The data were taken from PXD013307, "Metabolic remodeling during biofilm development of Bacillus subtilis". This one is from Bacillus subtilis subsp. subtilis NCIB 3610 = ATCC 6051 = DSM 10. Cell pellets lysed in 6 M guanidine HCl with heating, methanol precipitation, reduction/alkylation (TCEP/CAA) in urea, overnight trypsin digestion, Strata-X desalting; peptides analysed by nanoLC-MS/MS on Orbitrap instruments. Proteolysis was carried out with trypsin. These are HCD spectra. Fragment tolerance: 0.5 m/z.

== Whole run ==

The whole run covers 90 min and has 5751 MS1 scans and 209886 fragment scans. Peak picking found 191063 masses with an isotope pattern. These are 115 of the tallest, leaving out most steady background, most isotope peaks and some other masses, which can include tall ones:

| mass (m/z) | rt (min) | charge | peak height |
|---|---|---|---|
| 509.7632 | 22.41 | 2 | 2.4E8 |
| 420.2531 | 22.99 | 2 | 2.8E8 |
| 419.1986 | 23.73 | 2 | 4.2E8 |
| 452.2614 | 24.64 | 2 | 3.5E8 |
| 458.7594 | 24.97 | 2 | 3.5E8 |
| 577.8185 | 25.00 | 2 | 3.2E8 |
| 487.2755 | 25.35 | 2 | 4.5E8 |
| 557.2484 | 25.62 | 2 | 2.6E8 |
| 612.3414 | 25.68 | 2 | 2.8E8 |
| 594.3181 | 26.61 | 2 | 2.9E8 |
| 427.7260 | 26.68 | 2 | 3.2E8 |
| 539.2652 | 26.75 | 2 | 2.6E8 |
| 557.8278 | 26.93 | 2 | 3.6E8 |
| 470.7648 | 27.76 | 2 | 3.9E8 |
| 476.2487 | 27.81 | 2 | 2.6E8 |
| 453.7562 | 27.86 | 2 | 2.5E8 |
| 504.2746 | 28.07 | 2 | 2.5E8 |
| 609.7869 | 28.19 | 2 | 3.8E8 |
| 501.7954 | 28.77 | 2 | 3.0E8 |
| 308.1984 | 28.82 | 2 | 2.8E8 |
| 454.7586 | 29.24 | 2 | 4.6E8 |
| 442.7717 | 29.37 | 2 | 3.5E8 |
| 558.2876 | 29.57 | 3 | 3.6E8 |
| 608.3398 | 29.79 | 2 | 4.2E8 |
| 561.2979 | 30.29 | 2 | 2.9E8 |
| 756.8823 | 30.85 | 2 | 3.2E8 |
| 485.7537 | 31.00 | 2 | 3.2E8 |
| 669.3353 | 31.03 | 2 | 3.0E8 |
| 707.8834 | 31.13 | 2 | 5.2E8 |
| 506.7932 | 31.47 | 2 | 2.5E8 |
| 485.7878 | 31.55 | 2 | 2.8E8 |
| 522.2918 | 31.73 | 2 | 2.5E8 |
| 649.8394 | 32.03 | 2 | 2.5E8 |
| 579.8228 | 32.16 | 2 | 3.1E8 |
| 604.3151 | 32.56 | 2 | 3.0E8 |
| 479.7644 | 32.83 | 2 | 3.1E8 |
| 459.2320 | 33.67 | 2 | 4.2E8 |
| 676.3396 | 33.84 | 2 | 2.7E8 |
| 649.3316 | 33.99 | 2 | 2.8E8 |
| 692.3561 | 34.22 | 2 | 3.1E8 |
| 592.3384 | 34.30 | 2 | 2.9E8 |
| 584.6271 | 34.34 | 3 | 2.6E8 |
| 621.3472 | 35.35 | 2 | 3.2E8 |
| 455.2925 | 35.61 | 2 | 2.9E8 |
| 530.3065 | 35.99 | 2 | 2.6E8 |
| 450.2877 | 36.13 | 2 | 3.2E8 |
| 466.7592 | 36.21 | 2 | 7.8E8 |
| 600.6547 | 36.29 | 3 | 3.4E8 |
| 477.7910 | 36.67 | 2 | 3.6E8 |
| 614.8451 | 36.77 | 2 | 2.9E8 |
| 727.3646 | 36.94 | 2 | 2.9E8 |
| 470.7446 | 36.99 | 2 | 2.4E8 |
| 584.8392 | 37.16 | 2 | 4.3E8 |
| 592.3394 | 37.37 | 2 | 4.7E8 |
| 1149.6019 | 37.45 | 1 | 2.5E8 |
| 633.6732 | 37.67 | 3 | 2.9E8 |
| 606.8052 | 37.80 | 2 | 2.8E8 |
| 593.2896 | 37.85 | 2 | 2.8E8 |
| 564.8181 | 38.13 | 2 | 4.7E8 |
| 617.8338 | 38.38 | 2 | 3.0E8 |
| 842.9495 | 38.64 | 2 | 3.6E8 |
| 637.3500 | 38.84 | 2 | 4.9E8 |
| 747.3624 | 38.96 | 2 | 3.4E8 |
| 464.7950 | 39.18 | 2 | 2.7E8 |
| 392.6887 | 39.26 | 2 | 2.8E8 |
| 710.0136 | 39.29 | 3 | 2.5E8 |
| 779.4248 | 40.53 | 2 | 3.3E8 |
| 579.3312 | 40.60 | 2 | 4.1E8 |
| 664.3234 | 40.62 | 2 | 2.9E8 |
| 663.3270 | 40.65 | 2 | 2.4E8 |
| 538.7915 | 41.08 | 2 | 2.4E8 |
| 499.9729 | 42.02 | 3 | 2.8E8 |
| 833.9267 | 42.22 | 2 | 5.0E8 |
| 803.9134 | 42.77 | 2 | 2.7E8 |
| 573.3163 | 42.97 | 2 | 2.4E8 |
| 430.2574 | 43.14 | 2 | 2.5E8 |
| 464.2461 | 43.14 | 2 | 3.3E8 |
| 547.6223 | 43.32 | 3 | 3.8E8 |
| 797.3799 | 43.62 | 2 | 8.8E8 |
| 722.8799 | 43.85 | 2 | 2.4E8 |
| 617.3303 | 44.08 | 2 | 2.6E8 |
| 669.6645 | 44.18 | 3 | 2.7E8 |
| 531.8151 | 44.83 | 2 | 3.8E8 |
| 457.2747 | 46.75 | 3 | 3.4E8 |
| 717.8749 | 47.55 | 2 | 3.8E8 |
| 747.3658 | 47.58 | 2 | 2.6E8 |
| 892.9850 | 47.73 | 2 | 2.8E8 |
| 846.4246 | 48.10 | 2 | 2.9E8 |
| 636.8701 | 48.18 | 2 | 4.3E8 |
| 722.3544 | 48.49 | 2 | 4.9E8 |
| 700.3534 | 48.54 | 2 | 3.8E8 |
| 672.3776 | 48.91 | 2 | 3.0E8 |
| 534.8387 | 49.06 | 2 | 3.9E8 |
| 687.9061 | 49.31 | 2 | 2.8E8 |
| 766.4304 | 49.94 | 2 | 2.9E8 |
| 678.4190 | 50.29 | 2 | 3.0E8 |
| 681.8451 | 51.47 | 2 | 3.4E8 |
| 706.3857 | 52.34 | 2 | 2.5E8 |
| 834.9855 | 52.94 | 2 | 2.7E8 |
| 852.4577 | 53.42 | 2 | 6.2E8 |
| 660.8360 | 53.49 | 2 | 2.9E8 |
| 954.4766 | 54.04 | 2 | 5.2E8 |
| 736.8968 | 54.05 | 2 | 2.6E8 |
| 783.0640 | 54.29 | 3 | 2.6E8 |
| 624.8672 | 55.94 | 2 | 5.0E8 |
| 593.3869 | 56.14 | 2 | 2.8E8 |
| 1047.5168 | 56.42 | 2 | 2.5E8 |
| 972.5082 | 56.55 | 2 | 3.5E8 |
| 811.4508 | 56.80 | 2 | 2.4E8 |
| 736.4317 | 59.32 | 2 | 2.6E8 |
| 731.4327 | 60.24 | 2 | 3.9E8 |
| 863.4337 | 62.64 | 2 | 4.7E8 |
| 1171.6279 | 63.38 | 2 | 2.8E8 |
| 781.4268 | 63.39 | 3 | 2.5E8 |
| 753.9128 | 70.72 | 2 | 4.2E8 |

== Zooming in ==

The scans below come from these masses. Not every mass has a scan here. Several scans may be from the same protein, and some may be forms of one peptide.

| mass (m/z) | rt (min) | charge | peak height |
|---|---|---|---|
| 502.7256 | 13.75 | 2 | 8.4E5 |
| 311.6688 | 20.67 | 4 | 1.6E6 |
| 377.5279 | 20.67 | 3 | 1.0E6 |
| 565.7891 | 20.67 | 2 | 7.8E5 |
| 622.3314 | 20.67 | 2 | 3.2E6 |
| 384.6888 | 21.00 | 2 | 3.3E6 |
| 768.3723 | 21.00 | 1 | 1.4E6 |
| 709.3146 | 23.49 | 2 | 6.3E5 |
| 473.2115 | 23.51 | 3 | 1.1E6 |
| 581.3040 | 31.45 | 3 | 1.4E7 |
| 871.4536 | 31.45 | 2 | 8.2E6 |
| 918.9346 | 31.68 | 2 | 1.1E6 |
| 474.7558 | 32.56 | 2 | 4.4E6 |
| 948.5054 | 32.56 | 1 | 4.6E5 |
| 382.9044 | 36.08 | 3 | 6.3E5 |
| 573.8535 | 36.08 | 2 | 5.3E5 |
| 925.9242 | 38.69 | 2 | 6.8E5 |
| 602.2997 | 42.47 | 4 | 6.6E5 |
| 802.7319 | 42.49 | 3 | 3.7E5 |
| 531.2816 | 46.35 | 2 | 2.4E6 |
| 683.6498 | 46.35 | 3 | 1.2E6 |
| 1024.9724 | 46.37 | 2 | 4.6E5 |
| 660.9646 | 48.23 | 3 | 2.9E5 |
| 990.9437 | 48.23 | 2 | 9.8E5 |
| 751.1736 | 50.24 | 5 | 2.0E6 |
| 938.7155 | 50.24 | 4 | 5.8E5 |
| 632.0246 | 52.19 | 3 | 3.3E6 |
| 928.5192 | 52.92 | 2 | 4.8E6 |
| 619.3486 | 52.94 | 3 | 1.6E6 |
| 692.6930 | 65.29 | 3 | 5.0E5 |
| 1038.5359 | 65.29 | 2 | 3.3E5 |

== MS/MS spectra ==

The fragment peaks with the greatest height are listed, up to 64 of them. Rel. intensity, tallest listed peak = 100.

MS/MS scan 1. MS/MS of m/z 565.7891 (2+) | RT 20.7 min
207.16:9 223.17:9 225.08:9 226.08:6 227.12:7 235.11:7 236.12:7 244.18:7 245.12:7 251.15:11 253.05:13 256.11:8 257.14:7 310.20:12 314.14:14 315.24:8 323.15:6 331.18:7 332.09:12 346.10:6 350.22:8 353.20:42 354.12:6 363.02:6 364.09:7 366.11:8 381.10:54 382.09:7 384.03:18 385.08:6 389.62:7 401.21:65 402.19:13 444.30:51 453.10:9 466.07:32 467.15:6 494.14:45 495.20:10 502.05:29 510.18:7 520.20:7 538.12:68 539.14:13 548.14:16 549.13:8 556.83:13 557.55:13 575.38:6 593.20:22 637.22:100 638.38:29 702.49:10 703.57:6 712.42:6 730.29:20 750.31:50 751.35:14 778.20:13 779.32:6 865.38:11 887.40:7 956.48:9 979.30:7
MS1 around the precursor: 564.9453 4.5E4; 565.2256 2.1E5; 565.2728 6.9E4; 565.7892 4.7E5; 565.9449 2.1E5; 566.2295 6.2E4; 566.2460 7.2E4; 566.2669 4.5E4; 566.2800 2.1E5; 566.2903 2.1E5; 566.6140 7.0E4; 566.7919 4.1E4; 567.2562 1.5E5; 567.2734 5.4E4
Annotation: 401.21 y3+ +PER | 538.12 y4+ +H | 637.22 y5+ +V | 750.31 y6+ +I | 887.40 y7+ +H | 444.30 y7++ | 381.10 b4+ | 494.14 b5+ +I | 593.20 b6+ +V | 730.29 b7+ +H | 956.48 b9+ +PE | 384.03 y3-NH3+ | 520.20 y4-H2O+ | 310.20 y5-H2O++ | 363.02 b4-H2O+ | 556.83 prec-H2O++ | 382.09 b4+ M+1 | 385.08 y3-NH3+ M+1 | 402.19 y3+ M+1 | 495.20 b5+ M+1 | 539.14 y4+ M+1 | 638.38 y5+ M+1 | 751.35 y6+ M+1
Putative peptide: GADHIVHPER
Certainty: almost certain
Next best: none
From: Ktr system potassium uptake protein C (ktrC, P39760)

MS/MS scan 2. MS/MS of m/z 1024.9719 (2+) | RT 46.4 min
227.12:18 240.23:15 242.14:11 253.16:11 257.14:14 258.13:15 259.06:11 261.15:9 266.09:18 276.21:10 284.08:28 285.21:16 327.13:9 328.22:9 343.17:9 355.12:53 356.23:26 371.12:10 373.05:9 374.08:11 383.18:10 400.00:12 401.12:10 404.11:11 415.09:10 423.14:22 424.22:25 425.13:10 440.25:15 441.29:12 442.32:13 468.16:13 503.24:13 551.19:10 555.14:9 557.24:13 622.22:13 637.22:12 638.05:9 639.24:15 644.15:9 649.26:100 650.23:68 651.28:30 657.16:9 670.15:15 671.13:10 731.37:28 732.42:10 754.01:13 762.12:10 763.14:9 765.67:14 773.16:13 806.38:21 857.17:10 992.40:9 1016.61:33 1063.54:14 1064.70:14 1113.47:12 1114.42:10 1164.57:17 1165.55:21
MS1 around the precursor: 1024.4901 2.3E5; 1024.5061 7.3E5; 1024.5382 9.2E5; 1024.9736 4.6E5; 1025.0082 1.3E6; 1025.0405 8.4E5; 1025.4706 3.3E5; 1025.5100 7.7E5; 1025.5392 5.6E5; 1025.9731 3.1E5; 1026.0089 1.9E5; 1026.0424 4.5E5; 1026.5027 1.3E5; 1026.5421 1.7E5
Annotation: 404.11 y4+ | 551.19 y5+ +F | 622.22 y6+ +A | 806.38 y8+ +LA | 992.40 y10+ +AD | 1063.54 y11+ +A | 1164.57 y12+ +T | 765.67 y15++ +HDL | 258.13 b2+ +EQ | 373.05 b3+ +D | 657.16 b5+ +FH | 240.23 b2-H2O+ | 355.12 b3-H2O+ | 503.24 b4-NH3+ | 639.24 b5-H2O+
Putative peptide: EQDFHDLTAADLAAFGGDR
Certainty: almost certain
Next best: none
From: Uncharacterized N-acetyltransferase YitH (yitH, O06743)

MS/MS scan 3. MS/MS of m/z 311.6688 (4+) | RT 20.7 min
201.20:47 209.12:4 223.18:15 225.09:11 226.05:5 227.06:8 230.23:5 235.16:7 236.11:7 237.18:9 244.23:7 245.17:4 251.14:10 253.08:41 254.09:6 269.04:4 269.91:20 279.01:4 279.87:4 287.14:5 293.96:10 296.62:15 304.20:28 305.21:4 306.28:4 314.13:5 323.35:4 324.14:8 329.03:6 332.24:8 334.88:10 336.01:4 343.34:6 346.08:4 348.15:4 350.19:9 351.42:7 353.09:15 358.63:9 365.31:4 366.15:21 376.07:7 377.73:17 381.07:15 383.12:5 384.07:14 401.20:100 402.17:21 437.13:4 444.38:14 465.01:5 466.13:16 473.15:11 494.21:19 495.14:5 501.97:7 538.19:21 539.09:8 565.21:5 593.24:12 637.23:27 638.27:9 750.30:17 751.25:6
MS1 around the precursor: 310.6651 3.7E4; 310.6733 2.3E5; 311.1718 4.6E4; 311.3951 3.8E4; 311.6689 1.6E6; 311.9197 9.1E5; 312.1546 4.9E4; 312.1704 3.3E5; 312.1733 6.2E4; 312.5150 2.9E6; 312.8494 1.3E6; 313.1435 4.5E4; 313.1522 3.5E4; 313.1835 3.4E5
Against scan 1, this peptide measures about 113.08 Da heavier. The two peak together, so the shorter may have broken off the longer in the ion source. The peaks in common include that scan's y3+, y4+, y5+, y6+ and y7++. Shifted by that mass: scan 1's b4+ to 494.21 (b5+ here).
Annotation: 401.20 y3+ +PER | 201.20 y3++ | 538.19 y4+ +H | 637.23 y5+ +V | 750.30 y6+ +I | 444.38 y7++ +H | 296.62 y7+++ | 358.63 y9+++ +AD | 377.73 y10+++ +G | 494.21 b5+ | 383.12 y3-H2O+ | 384.07 y3-NH3+ | 304.20 y2+ or b6++ | 402.17 y3+ M+1 | 495.14 b5+ M+1 | 539.09 y4+ M+1 | 638.27 y5+ M+1 | 751.25 y6+ M+1
Putative peptide: IGADHIVHPER
Certainty: almost certain
Next best: none
From: Ktr system potassium uptake protein C (ktrC, P39760)

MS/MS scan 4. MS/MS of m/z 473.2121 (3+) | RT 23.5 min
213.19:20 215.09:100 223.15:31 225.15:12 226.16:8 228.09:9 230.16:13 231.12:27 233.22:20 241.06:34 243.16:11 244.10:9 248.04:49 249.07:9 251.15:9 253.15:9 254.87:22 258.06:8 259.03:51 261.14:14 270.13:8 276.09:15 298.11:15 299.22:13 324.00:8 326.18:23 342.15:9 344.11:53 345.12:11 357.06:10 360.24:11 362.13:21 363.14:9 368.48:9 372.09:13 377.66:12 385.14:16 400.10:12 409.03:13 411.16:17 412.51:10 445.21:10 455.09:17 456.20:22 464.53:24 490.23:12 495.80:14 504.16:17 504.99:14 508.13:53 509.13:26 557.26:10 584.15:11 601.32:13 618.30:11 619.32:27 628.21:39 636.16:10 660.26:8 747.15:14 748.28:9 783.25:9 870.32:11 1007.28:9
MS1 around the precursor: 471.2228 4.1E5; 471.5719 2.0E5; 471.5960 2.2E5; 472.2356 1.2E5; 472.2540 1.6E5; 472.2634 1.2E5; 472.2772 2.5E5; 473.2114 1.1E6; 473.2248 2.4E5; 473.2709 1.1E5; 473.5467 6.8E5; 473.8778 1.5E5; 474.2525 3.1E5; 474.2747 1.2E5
Annotation: 248.04 y2+ +TK | 508.13 y4+ +PY | 783.25 y6+ +FQ | 870.32 y7+ +S | 584.15 y9++ +C[Carbamidomethyl]H | 628.21 y10++ +S | 251.15 b2+ +YS | 490.23 y4-H2O+ | 223.15 a2+ | 411.16 y3+ or b3+ | 504.16 b8++ or y8++ | 636.16 y5+ or b10++ | 1007.28 b8+ or y8+
Putative peptide: YSC[Carbamidomethyl]HSFQPYTK
Certainty: almost certain
Next best: none
From: Uncharacterized N-acetyltransferase YitH (yitH, O06743)

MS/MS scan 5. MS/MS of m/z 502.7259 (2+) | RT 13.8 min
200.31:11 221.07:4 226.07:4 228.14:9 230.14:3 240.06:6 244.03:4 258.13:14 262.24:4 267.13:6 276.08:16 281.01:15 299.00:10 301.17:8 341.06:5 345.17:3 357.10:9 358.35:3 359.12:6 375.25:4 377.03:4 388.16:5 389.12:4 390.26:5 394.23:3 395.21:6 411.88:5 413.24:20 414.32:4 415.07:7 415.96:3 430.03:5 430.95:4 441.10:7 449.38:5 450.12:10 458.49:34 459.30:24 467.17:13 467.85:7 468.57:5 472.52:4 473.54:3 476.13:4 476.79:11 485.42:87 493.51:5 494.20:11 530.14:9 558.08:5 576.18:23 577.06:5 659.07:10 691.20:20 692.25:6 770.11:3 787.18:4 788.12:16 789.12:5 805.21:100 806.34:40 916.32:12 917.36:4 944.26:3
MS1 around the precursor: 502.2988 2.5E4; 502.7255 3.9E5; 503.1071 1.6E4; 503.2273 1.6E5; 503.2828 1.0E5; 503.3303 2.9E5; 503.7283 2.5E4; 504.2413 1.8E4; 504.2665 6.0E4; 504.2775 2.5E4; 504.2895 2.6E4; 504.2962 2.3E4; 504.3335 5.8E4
Annotation: 276.08 y2+ +EK | 413.24 y3+ +H | 576.18 y4+ +Y | 691.20 y5+ +D | 805.21 y6+ +N | 467.17 y7++ +Q | 258.13 y2-H2O+ | 395.21 y3-H2O+ | 787.18 y6-H2O+ | 916.32 y7-NH3+ | 414.32 y3+ M+1 | 577.06 y4+ M+1 | 692.25 y5+ M+1 | 806.34 y6+ M+1 | 917.36 y7-NH3+ M+1
Putative peptide: AQNDYHEK
Certainty: almost certain
Next best: none
From: Ktr system potassium uptake protein C (ktrC, P39760)

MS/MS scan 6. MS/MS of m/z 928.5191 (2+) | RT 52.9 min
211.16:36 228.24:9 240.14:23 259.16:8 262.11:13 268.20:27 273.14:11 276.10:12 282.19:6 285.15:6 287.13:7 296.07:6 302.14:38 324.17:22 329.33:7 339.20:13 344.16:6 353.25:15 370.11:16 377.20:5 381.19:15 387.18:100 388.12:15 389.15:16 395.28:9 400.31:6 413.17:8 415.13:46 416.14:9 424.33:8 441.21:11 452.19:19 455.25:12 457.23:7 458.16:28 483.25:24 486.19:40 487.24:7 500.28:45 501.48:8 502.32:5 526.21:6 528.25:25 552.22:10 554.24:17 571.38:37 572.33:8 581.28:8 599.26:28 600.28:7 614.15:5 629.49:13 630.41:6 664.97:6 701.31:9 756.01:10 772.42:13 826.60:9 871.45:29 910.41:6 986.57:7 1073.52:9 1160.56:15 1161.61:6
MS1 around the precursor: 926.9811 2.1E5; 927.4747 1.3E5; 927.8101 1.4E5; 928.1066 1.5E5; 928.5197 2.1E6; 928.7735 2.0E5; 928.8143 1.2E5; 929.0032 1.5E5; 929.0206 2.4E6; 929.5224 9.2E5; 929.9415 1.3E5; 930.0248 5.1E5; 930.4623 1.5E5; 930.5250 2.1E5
Annotation: 276.10 y2+ +TR | 389.15 y3+ +I | 701.31 y6+ +AQI | 772.42 y7+ +A | 871.45 y8+ +V | 986.57 y9+ +D | 1073.52 y10+ +S | 1160.56 y11+ +S | 629.49 y12++ +P | 664.97 y13++ +A | 826.60 y16++ +PII | 302.14 b3+ +FGP | 415.13 b4+ +I | 528.25 b5+ +I | 599.26 b6+ +A | 259.16 y2-NH3+ | 581.28 b6-H2O+ | 387.18 a4+ | 500.28 a5+ | 571.38 a6+ | 416.14 b4+ M+1 | 600.28 b6+ M+1 | 1161.61 y11+ M+1
Putative peptide: FGPIIAPSSDVAAQIITR
Certainty: almost certain
Next best: none
From: Uncharacterized N-acetyltransferase YitH (yitH, O06743)

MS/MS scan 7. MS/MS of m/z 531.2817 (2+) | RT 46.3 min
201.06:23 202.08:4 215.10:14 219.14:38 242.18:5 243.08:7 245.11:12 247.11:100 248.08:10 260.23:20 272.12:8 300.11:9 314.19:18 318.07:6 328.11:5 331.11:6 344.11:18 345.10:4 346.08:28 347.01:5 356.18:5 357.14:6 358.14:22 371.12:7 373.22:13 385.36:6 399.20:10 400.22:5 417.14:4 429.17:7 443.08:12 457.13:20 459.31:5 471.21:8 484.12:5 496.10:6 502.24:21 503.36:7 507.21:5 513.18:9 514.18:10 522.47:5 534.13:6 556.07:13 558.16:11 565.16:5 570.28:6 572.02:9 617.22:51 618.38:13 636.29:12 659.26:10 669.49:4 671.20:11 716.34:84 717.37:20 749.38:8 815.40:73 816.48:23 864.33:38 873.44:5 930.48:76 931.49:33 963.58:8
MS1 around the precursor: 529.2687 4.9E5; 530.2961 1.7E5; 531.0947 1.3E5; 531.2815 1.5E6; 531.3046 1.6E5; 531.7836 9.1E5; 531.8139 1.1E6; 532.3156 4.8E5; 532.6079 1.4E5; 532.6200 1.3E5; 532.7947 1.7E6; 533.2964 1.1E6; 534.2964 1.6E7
Annotation: 260.23 y2+ +IK | 373.22 y3+ +L | 502.24 y4+ +E | 617.22 y5+ +D | 716.34 y6+ +V | 815.40 y7+ +V | 930.48 y8+ +D | 247.11 b2+ +MD | 346.08 b3+ +V | 242.18 y2-H2O+ | 243.08 y2-NH3+ | 356.18 y3-NH3+ | 328.11 b3-H2O+ | 671.20 b6-H2O+ | 219.14 a2+ | 318.07 a3+ | 417.14 a4+ | 503.36 y4+ M+1 | 618.38 y5+ M+1 | 717.37 y6+ M+1 | 816.48 y7+ M+1 | 931.49 y8+ M+1
Putative peptide: MDVVDELIK
Certainty: almost certain
Next best: none
From: Uncharacterized N-acetyltransferase YitH (yitH, O06743)

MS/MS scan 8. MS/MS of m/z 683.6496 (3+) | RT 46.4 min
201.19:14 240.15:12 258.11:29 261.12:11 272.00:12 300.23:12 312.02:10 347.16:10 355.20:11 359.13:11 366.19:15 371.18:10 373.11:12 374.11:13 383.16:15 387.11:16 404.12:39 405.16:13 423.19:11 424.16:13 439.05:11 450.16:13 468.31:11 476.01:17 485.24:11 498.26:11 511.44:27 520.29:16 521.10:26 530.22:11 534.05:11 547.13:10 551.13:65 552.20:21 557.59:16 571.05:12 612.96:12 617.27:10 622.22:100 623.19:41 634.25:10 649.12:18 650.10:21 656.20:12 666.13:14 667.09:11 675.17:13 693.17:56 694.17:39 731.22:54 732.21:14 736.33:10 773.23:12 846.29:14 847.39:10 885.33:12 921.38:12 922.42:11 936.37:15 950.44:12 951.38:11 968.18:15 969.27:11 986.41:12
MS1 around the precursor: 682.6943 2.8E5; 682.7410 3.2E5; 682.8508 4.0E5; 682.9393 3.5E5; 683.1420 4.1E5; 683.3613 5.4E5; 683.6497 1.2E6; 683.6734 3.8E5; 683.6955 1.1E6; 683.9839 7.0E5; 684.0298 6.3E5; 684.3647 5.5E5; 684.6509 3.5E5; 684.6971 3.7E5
The same neutral mass as scan 2, in a different charge state and at about the same time. Shared peaks include scan 2's b2+, b3+, y4+, y5+ and y6+.
Annotation: 347.16 y3+ +GDR | 404.12 y4+ +G | 551.13 y5+ +F | 622.22 y6+ +A | 693.17 y7+ +A | 921.38 y9+ +DL | 258.11 b2+ +EQ | 373.11 b3+ +D | 885.33 b7+ | 986.41 b8+ +T | 387.11 y4-NH3+ or b6++ | 520.29 b4+ or b9-H2O++ | 405.16 y4+ M+1 | 552.20 y5+ M+1 | 623.19 y6+ M+1
Putative peptide: EQDFHDLTAADLAAFGGDR
Certainty: almost certain
Next best: none
From: Uncharacterized N-acetyltransferase YitH (yitH, O06743)

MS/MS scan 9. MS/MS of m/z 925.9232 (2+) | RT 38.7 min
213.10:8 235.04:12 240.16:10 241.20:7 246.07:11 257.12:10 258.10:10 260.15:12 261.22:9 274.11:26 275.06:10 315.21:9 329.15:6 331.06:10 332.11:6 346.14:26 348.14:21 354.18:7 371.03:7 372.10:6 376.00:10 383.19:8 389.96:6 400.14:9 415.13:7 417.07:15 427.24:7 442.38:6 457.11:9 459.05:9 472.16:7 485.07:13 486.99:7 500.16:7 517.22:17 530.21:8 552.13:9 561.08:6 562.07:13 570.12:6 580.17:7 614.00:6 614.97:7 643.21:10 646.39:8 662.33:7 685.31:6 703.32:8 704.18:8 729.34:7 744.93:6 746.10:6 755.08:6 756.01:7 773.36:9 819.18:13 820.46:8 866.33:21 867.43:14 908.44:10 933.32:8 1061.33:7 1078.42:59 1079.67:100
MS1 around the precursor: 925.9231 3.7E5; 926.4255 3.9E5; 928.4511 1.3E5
Annotation: 260.15 y2+ +LK | 517.22 y4+ +QE | 646.39 y5+ +E | 703.32 y6+ +G | 866.33 y7+ +Y | 1078.42 y9+ +PD | 274.11 b2+ +LC[Carbamidomethyl] | 331.06 b3+ +G | 459.05 b4+ +Q | 530.21 b5+ +A | 773.36 b7+ +GW | 500.16 y4-NH3+ | 685.31 y6-H2O+ | 1061.33 y9-NH3+ | 570.12 b6-NH3+ | 246.07 a2+ | 867.43 y7+ M+1
Putative peptide: LC[Carbamidomethyl]GQAGWPDYGEQELK
Certainty: almost certain
Next best: none
From: Uncharacterized N-acetyltransferase YitH (yitH, O06743)

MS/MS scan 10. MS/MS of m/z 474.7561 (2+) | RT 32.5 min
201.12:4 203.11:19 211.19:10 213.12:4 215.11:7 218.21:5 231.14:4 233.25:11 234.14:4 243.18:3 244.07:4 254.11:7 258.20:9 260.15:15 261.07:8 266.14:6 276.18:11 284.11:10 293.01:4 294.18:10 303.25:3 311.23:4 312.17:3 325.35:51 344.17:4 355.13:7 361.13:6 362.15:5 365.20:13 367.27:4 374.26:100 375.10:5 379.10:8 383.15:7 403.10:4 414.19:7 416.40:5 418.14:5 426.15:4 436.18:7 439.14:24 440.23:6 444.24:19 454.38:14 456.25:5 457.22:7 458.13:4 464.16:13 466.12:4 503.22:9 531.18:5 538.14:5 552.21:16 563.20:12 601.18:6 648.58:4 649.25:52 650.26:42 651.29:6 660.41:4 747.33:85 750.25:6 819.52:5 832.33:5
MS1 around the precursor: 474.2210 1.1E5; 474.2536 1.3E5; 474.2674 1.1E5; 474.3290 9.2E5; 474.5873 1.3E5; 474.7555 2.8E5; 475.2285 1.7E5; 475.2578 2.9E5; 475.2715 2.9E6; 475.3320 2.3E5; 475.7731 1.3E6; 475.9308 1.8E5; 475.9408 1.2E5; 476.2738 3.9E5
Annotation: 276.18 y2+ +EK | 439.14 y3+ +Y | 552.21 y4+ +L | 649.25 y5+ +P | 325.35 y5++ | 819.52 y7+ +GL | 258.20 y2-H2O+ | 379.10 b4-H2O+ | 440.23 y3+ M+1
Putative peptide: EGLPLYEK
Certainty: highly likely
Next best: none
From: Uncharacterized N-acetyltransferase YitH (yitH, O06743)

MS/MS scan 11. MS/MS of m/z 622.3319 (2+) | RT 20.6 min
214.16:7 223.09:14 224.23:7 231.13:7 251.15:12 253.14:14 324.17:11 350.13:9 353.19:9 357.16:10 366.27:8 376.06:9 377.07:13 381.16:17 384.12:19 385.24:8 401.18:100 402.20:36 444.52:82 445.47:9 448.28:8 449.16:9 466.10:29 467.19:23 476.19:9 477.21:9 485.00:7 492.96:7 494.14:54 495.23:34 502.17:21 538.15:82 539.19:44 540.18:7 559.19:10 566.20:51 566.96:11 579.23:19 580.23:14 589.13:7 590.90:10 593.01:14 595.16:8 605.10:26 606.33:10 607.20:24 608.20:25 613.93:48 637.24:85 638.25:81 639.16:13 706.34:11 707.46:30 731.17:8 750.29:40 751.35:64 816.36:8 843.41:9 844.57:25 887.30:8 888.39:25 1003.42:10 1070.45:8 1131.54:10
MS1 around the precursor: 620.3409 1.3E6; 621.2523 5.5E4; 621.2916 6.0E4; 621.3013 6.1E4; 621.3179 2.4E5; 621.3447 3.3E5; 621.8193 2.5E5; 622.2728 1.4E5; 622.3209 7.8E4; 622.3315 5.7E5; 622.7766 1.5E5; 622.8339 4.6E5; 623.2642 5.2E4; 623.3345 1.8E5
Same neutral mass as scan 3, at another charge and at about the same time. Recurring here: scan 3's b5+, y3+, y4+, y5+, y6+ and y7++.
Annotation: 401.18 y3+ +PER | 538.15 y4+ +H | 637.24 y5+ +V | 750.29 y6+ +I | 887.30 y7+ +H | 444.52 y7++ | 566.20 y10++ +GAD | 357.16 b4+ | 494.14 b5+ +H | 607.20 b6+ +I | 706.34 b7+ +V | 843.41 b8+ +H | 384.12 y3-NH3+ | 476.19 b5-H2O+ | 589.13 b6-H2O+ | 214.16 a3+ | 579.23 a6+ | 402.20 y3+ M+1
Putative peptide: IGADHIVHPER
Certainty: almost certain
Next best: none
From: Ktr system potassium uptake protein C (ktrC, P39760)

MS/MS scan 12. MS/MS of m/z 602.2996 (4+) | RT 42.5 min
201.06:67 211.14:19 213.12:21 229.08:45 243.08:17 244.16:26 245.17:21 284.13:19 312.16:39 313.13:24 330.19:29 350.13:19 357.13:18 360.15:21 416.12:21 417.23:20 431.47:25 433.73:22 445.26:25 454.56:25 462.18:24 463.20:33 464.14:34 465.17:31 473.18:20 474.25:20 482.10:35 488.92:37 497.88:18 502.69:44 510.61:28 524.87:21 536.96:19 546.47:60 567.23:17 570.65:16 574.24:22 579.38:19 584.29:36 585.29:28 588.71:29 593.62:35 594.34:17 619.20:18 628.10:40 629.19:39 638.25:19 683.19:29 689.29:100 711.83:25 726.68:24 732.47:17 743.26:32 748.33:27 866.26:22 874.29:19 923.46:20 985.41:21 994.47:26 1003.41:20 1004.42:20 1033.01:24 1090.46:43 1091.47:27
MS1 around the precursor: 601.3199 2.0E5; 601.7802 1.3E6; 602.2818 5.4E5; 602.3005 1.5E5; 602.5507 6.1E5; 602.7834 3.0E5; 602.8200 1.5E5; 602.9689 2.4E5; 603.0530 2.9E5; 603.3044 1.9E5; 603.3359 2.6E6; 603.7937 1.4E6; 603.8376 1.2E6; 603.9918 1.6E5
Annotation: 284.13 y2+ +HK | 619.20 y5+ +MGF | 748.33 y6+ +E | 588.71 y10++ | 1033.01 y18++ | 689.29 y18+++ | 229.08 b2+ +ID | 211.14 b2-H2O+ | 201.06 a2+ | 431.47 y7++ or y3+
Putative peptide: IDIPSEHTSLHDSLIEMGFHK
Certainty: almost certain
Next best: none
From: Uncharacterized N-acetyltransferase YitH (yitH, O06743)

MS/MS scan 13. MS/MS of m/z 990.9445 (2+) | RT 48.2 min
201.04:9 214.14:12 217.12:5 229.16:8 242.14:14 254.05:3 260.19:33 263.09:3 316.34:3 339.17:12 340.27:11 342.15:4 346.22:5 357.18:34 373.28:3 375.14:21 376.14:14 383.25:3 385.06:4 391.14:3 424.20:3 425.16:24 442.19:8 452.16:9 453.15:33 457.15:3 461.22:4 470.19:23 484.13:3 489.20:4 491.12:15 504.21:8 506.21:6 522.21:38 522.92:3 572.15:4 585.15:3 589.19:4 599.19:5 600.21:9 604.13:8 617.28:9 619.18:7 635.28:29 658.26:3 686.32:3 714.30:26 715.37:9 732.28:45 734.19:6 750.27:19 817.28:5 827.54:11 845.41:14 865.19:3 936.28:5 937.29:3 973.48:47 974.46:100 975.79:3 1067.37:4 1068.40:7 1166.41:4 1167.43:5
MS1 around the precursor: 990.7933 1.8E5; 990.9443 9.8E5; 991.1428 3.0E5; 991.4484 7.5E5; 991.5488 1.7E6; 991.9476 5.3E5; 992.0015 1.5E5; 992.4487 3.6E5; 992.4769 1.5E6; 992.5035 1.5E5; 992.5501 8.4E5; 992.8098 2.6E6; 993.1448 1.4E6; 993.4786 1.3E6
Annotation: 391.14 y3+ +EDK | 506.21 y4+ +D | 619.18 y5+ +I | 734.19 y6+ +D | 865.19 y7+ +M | 936.28 y8+ +A | 1067.37 y9+ +M | 1166.41 y10+ +V | 686.32 b7+ | 489.20 y4-NH3+ | 254.05 b3-H2O+ | 383.25 b4-H2O+ | 658.26 a7+ | 937.29 y8+ M+1
Putative peptide: ALSEEGVEVMAMDIDEDK
Certainty: highly likely
Next best: none
From: Ktr system potassium uptake protein C (ktrC, P39760)

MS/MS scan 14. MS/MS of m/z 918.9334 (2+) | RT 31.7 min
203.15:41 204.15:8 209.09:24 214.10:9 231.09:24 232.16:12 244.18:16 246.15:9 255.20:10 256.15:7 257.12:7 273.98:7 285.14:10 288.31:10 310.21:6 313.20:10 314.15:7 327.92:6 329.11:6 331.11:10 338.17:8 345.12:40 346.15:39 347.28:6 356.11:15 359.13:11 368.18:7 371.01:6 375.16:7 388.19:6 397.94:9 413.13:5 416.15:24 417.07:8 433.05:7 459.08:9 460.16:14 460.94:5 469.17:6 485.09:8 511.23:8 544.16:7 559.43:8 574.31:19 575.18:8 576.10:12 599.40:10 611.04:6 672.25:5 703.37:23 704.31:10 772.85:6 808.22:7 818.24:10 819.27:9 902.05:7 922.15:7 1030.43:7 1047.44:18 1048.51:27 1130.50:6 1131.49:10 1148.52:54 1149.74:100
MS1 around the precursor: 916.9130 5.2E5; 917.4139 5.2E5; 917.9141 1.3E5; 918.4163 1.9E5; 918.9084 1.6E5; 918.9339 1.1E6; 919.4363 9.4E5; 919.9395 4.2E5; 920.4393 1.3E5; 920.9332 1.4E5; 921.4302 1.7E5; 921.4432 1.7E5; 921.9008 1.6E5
Annotation: 288.31 y2+ +IR | 359.13 y3+ +A | 574.31 y5+ +NT | 703.37 y6+ +E | 818.24 y7+ +D | 1047.44 y9+ +QT | 1148.52 y10+ +T | 231.09 b2+ +MV | 345.12 b3+ +N | 416.15 b4+ +A | 576.10 b5+ +C[Carbamidomethyl] | 1030.43 y9-NH3+ | 1130.50 y10-H2O+ | 1131.49 y10-NH3+ | 214.10 b2-NH3+ | 672.25 b6-NH3+ | 203.15 a2+ | 388.19 a4+ | 460.16 y4+ or y8++ | 417.07 b4+ M+1 | 575.18 y5+ M+1 | 704.31 y6+ M+1
Putative peptide: MVNAC[Carbamidomethyl]ITQTDENTAIR
Certainty: almost certain
Next best: none
From: Uncharacterized N-acetyltransferase YitH (yitH, O06743)

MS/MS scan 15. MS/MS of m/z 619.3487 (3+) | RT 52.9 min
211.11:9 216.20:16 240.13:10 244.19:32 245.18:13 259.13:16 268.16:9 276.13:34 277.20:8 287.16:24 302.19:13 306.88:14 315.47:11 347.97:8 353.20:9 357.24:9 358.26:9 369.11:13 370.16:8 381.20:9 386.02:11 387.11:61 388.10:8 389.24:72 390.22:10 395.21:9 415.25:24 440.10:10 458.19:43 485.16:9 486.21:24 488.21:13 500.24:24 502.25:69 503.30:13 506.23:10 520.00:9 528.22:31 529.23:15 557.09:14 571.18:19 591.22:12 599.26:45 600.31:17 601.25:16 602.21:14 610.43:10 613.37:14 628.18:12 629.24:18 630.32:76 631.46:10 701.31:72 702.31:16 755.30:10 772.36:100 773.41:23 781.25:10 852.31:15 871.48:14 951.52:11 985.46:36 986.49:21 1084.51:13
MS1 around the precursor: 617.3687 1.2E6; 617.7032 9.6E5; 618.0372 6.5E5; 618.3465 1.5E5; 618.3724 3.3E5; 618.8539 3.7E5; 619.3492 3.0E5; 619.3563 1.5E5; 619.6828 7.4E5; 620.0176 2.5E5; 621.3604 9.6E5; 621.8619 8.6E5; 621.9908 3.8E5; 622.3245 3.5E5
The same neutral mass as scan 6, in a different charge state and at about the same time. Shared peaks include that scan's b5+, b6+, y2+, y3+, y6+, y7+, y8+ and y12++.
Annotation: 276.13 y2+ +TR | 389.24 y3+ +I | 502.25 y4+ +I | 630.32 y5+ +Q | 701.31 y6+ +A | 772.36 y7+ +A | 871.48 y8+ +V | 629.24 y12++ | 302.19 b3+ +FGP | 415.25 b4+ +I | 528.22 b5+ +I | 599.26 b6+ +A | 985.46 b10+ | 1084.51 b11+ +V | 500.24 a5+ | 390.22 y3+ M+1 | 503.30 y4+ M+1 | 600.31 b6+ M+1 | 631.46 y5+ M+1 | 702.31 y6+ M+1 | 773.41 y7+ M+1
Putative peptide: FGPIIAPSSDVAAQIITR
Certainty: almost certain
Next best: none
From: Uncharacterized N-acetyltransferase YitH (yitH, O06743)

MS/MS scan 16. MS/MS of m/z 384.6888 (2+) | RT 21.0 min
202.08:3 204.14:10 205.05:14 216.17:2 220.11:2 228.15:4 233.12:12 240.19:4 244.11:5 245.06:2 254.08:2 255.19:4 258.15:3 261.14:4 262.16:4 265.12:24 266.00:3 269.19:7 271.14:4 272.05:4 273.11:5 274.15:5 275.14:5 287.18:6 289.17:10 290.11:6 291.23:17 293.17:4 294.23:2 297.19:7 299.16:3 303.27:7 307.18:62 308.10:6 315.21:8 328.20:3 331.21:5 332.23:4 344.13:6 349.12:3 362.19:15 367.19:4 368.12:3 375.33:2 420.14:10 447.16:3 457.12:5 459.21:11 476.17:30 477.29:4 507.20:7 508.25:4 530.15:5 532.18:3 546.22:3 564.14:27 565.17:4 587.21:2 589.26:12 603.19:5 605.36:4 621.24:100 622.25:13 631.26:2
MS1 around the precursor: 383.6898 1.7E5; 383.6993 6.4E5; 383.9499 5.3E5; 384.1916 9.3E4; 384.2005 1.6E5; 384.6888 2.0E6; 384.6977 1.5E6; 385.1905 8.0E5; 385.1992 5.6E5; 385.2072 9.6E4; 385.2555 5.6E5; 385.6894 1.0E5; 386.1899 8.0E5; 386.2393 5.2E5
Annotation: 307.18 y2+ +C[Carbamidomethyl]K | 420.14 y3+ +I | 507.20 y4+ +S | 564.14 y5+ +G | 621.24 y6+ +G | 205.05 b2+ +FG | 262.16 b3+ +G | 349.12 b4+ +S | 622.25 b6+ +IC[Carbamidomethyl] | 289.17 y2-H2O+ | 546.22 y5-H2O+ | 244.11 b3-H2O+ | 565.17 y5+ M+1
Putative peptide: FGGSIC[Carbamidomethyl]K
Certainty: almost certain
Next best: none
From: Ktr system potassium uptake protein C (ktrC, P39760) (or a close relative)

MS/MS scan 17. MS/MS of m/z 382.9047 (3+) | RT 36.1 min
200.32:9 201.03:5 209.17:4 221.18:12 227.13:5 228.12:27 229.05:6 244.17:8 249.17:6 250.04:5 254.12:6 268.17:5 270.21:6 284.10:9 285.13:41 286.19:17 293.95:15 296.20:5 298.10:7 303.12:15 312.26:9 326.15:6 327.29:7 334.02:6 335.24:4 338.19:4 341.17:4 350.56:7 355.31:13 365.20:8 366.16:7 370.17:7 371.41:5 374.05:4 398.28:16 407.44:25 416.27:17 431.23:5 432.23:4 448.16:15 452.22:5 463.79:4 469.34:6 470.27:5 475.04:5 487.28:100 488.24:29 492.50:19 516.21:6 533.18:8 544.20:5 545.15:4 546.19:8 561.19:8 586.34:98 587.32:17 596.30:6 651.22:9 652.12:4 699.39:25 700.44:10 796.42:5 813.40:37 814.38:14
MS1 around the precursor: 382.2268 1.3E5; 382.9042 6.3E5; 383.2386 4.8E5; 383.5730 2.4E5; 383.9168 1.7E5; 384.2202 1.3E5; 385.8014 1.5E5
Annotation: 303.12 y2+ +KR | 416.27 y3+ +I | 487.28 y4+ +A | 586.34 y5+ +V | 293.95 y5++ | 699.39 y6+ +I | 813.40 y7+ +N | 407.44 y7++ | 463.79 y8++ +I | 492.50 y9++ +G | 221.18 b2+ +YG | 334.02 b3+ +I | 448.16 b4+ +N | 561.19 b5+ +I | 285.13 y2-H2O+ | 398.28 y3-H2O+ | 488.24 y4+ M+1 | 587.32 y5+ M+1 | 700.44 y6+ M+1 | 814.38 y7+ M+1
Putative peptide: YGINIVAIKR
Certainty: almost certain
Next best: none
From: Ktr system potassium uptake protein C (ktrC, P39760)

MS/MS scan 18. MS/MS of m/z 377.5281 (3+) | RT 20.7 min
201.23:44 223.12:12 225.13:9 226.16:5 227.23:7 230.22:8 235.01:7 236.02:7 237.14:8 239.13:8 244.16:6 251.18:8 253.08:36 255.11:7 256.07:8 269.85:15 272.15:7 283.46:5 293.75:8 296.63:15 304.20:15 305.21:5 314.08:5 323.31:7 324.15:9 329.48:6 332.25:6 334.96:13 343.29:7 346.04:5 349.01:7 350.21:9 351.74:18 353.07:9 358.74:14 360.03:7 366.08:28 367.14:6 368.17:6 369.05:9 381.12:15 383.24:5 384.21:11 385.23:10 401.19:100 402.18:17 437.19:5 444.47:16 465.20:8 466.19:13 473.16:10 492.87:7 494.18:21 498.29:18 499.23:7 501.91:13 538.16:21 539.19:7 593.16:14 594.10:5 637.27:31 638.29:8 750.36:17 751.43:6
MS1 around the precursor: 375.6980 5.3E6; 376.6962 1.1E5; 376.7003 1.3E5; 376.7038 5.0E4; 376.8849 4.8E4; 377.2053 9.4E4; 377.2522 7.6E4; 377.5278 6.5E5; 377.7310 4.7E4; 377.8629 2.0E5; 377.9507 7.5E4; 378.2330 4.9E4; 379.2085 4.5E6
The same neutral mass as scan 1, in a different charge state and at about the same time. Shared peaks include scan 1's b4+, b5+, b6+, y3+, y4+, y5+, y6+ and y7++.
Annotation: 304.20 y2+ +ER | 401.19 y3+ +P | 201.23 y3++ | 538.16 y4+ +H | 637.27 y5+ +V | 750.36 y6+ +I | 444.47 y7++ +H | 501.91 y8++ +D | 381.12 b4+ | 494.18 b5+ +I | 593.16 b6+ +V | 383.24 y3-H2O+ | 402.18 y3+ M+1 | 539.19 y4+ M+1 | 594.10 b6+ M+1 | 638.29 y5+ M+1 | 751.43 y6+ M+1
Putative peptide: GADHIVHPER
Certainty: almost certain
Next best: none
From: Ktr system potassium uptake protein C (ktrC, P39760)

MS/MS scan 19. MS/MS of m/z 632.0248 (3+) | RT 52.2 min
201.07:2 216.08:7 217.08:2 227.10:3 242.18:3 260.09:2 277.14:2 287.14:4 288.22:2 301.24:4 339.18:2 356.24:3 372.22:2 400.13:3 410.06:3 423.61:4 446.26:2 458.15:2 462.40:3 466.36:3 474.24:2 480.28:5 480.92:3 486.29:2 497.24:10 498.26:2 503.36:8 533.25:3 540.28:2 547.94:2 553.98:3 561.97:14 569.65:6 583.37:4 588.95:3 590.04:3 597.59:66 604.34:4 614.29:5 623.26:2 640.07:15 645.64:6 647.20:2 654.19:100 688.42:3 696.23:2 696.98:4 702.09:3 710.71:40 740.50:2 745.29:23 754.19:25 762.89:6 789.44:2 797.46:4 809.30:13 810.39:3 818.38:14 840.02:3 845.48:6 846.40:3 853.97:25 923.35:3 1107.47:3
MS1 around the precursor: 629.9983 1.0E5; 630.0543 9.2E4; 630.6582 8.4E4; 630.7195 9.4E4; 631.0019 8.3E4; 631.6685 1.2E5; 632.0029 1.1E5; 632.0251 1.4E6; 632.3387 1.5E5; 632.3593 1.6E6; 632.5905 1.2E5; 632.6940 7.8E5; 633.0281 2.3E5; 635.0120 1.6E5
Annotation: 260.09 y3+ +ALG | 480.28 b9++ | 561.97 b10++ +Y | 597.59 b11++ +A | 654.19 b12++ +L | 710.71 b13++ +I | 754.19 b14++ +S | 503.36 b14+++ | 242.18 y3-H2O+ | 745.29 b14-H2O++ or b14-NH3++ | 809.30 b15-H2O++ or b15-NH3++ | 818.38 b15++ or a8+
Putative peptide: KAPIQNGHLYALISQALG
Certainty: more likely than not
Next best: KAPIQNGHIYALISQALG - less likely
The I/L forms fit the peaks equally well.
From: Uncharacterized N-acetyltransferase YitH (yitH, O06743)

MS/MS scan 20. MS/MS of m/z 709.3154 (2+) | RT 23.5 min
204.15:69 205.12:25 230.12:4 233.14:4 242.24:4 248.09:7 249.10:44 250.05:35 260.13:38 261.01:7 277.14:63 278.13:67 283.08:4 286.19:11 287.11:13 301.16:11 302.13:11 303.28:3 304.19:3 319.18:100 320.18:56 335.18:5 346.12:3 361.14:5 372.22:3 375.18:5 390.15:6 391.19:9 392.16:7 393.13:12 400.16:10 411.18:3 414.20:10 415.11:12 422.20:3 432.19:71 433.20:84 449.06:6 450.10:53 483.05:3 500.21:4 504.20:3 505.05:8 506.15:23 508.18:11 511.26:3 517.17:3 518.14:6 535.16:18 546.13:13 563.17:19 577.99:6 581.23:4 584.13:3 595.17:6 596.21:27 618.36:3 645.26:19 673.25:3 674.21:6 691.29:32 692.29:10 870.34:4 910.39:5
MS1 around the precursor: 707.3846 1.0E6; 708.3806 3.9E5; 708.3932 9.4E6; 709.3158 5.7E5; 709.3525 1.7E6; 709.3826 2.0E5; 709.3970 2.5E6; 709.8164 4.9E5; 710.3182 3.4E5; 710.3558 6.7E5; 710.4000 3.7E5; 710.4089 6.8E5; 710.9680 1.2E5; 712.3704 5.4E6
The same neutral mass as scan 4, at another charge and at about the same time. Shared peaks include that scan's y2+, y4+ and y7+.
Annotation: 248.09 y2+ +TK | 508.18 y4+ +PY | 870.34 y7+ +SFQ | 910.39 b7+ | 230.12 y2-H2O+ | 618.36 y5-H2O+ | 233.14 b2-H2O+ | 393.13 b3-H2O+
Putative peptide: YSC[Carbamidomethyl]HSFQPYTK
Certainty: highly likely
Next best: none
From: Uncharacterized N-acetyltransferase YitH (yitH, O06743)

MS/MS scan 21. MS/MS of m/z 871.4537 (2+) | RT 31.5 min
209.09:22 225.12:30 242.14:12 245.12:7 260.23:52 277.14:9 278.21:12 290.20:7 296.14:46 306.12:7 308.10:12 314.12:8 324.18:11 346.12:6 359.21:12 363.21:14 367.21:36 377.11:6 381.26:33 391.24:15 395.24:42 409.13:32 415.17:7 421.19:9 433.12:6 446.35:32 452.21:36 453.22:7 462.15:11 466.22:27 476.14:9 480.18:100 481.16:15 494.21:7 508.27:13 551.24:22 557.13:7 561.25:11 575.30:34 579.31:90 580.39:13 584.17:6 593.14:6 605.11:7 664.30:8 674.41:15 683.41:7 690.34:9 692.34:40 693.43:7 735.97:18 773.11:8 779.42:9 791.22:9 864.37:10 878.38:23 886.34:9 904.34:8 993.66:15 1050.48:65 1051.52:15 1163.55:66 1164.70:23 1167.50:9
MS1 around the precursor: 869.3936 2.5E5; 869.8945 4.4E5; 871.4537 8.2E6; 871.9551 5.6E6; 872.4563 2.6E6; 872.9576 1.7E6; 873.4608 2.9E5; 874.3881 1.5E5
Annotation: 260.23 y2+ +LK | 359.21 y3+ +V | 446.35 y4+ +S | 575.30 y5+ +E | 690.34 y6+ +D | 878.38 y8+ +ST | 1050.48 y10+ +GD | 1163.55 y11+ +I | 735.97 y14++ +HAV | 779.42 y15++ +S | 409.13 b4+ | 480.18 b5+ +A | 579.31 b6+ +V | 692.34 b7+ +I | 864.37 b9+ +GD | 1167.50 b12+ +STD | 242.14 y2-H2O+ | 391.24 b4-H2O+ | 462.15 b5-H2O+ | 561.25 b6-H2O+ | 674.41 b7-H2O+ | 452.21 a5+ | 551.24 a6+ | 664.30 a7+ | 481.16 b5+ M+1 | 580.39 b6+ M+1 | 693.43 b7+ M+1 | 1051.52 y10+ M+1 | 1164.70 y11+ M+1
Putative peptide: IASHAVIGDSTDESVLK
Certainty: almost certain
Next best: none
From: Ktr system potassium uptake protein C (ktrC, P39760)

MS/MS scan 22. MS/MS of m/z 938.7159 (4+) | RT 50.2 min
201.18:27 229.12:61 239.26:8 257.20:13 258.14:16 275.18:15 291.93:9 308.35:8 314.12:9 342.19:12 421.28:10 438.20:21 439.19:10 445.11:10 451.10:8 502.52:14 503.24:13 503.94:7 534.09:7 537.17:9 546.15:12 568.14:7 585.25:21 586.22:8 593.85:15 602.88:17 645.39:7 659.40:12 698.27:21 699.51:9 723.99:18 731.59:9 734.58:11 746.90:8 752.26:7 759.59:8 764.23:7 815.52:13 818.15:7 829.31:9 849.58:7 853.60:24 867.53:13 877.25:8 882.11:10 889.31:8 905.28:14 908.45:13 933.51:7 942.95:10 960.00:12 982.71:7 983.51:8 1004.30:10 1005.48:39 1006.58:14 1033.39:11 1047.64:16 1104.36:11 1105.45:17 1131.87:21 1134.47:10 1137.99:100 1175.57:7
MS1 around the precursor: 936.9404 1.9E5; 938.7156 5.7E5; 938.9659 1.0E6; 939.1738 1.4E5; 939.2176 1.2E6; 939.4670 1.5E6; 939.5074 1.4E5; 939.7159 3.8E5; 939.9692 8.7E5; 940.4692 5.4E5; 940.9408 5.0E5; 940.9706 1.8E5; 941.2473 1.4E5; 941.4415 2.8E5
Annotation: 275.18 y2+ +QK | 438.20 y3+ +Y | 585.25 y4+ +F | 698.27 y5+ +L | 908.45 y7+ +PI | 1005.48 y8+ +P | 503.24 y8++ | 1134.47 y9+ +E | 746.90 y12++ +KDD | 815.52 y13++ +H | 1047.64 y17++ | 1033.39 y26+++ | 1137.99 y29+++ +PSE | 229.12 b2+ +ID | 342.19 b3+ +I | 960.00 b17++ | 258.14 y2-NH3+ | 314.12 a3+ | 1105.45 y28+++ or b29+++ | 586.22 y4+ M+1 | 1006.58 y8+ M+1
Putative peptide: IDIPSEHTSLHDSLIEMGFHKDDEPPILFYQK
Certainty: almost certain
Next best: none
From: Uncharacterized N-acetyltransferase YitH (yitH, O06743)

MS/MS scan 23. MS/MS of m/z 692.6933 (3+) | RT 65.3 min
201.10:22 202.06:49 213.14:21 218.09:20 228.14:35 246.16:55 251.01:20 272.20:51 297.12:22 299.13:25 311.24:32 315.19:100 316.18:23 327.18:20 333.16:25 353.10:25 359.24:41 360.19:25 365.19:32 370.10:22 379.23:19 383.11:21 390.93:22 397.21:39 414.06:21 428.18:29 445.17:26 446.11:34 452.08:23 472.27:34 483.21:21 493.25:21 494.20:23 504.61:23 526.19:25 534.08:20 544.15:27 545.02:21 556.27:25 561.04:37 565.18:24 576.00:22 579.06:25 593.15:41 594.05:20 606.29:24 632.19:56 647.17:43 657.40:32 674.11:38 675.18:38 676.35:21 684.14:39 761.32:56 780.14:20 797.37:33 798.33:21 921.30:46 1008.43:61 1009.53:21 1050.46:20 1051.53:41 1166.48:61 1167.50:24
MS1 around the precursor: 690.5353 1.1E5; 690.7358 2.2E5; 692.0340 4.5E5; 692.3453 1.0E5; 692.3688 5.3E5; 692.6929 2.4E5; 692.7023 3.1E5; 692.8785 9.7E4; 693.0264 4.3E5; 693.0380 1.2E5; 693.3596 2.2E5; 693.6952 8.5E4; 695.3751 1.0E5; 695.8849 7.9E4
Annotation: 246.16 y2+ +AR | 359.24 y3+ +I | 472.27 y4+ +I | 632.19 y5+ +C[Carbamidomethyl] | 761.32 y6+ +E | 921.30 y7+ +C[Carbamidomethyl] | 1008.43 y8+ +S | 1166.48 y10+ +SA | 202.06 b2+ +SN | 315.19 b3+ +L | 428.18 b4+ +L | 556.27 b5+ +Q | 797.37 b7+ +QL | 228.14 y2-H2O+ | 297.12 b3-H2O+ | 798.33 b7+ M+1 | 1009.53 y8+ M+1 | 1167.50 y10+ M+1
Putative peptide: SNLLQQLISASC[Carbamidomethyl]EC[Carbamidomethyl]IIAR
Certainty: almost certain
Next best: none
From: Uncharacterized N-acetyltransferase YitH (yitH, O06743)

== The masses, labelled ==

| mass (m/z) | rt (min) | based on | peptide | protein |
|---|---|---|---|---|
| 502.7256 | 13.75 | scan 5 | AQNDYHEK | ktrC |
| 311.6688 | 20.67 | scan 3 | IGADHIVHPER | ktrC |
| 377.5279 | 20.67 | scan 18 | GADHIVHPER | ktrC |
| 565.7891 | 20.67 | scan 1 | GADHIVHPER | ktrC |
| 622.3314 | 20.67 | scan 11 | IGADHIVHPER | ktrC |
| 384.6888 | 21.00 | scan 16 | FGGSIC[Carbamidomethyl]K | ktrC (or a close relative) |
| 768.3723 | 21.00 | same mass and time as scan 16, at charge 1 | FGGSIC[Carbamidomethyl]K | ktrC (or a close relative) |
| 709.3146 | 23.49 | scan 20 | YSC[Carbamidomethyl]HSFQPYTK | yitH |
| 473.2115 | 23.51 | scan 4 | YSC[Carbamidomethyl]HSFQPYTK | yitH |
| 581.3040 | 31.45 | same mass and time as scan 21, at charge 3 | IASHAVIGDSTDESVLK | ktrC |
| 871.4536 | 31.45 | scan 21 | IASHAVIGDSTDESVLK | ktrC |
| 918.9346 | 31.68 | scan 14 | MVNAC[Carbamidomethyl]ITQTDENTAIR | yitH |
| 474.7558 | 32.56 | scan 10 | EGLPLYEK | yitH |
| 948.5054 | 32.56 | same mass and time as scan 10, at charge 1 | EGLPLYEK | yitH |
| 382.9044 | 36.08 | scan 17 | YGINIVAIKR | ktrC |
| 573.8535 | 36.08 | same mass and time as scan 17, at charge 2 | YGINIVAIKR | ktrC |
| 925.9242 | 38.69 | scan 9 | LC[Carbamidomethyl]GQAGWPDYGEQELK | yitH |
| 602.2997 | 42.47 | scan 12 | IDIPSEHTSLHDSLIEMGFHK | yitH |
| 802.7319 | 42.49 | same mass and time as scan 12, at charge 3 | IDIPSEHTSLHDSLIEMGFHK | yitH |
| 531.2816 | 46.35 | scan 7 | MDVVDELIK | yitH |
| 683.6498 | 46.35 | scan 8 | EQDFHDLTAADLAAFGGDR | yitH |
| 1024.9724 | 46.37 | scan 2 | EQDFHDLTAADLAAFGGDR | yitH |
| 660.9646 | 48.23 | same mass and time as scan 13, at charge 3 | ALSEEGVEVMAMDIDEDK | ktrC |
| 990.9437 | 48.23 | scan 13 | ALSEEGVEVMAMDIDEDK | ktrC |
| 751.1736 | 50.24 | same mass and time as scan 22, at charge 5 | IDIPSEHTSLHDSLIEMGFHKDDEPPILFYQK | yitH |
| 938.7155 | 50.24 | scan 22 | IDIPSEHTSLHDSLIEMGFHKDDEPPILFYQK | yitH |
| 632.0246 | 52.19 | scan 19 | KAPIQNGHLYALISQALG (I or L uncertain) | yitH |
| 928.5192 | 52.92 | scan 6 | FGPIIAPSSDVAAQIITR | yitH |
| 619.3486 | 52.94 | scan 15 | FGPIIAPSSDVAAQIITR | yitH |
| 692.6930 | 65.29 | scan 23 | SNLLQQLISASC[Carbamidomethyl]EC[Carbamidomethyl]IIAR | yitH |
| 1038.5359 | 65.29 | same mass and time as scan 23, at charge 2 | SNLLQQLISASC[Carbamidomethyl]EC[Carbamidomethyl]IIAR | yitH |

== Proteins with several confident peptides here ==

- Scans 1, 3, 5, 11, 13, 16, 17, 18 and 21: 7 peptides of Ktr system potassium uptake protein C (ktrC, P39760). These scans cover residues 13-37, 44-60, 100-107, 112-122 and 172-181 of its 221 residues. 1 of the peptides could also come from a close relative.
- Scans 2, 4, 6, 7, 8, 9, 10, 12, 14, 15, 19, 20, 22 and 23: 11 peptides of Uncharacterized N-acetyltransferase YitH (yitH, O06743). These scans cover residues 1-9, 21-36, 87-102, 108-115, 127-137, 148-184, 205-222 and 233-282 of its 282 residues.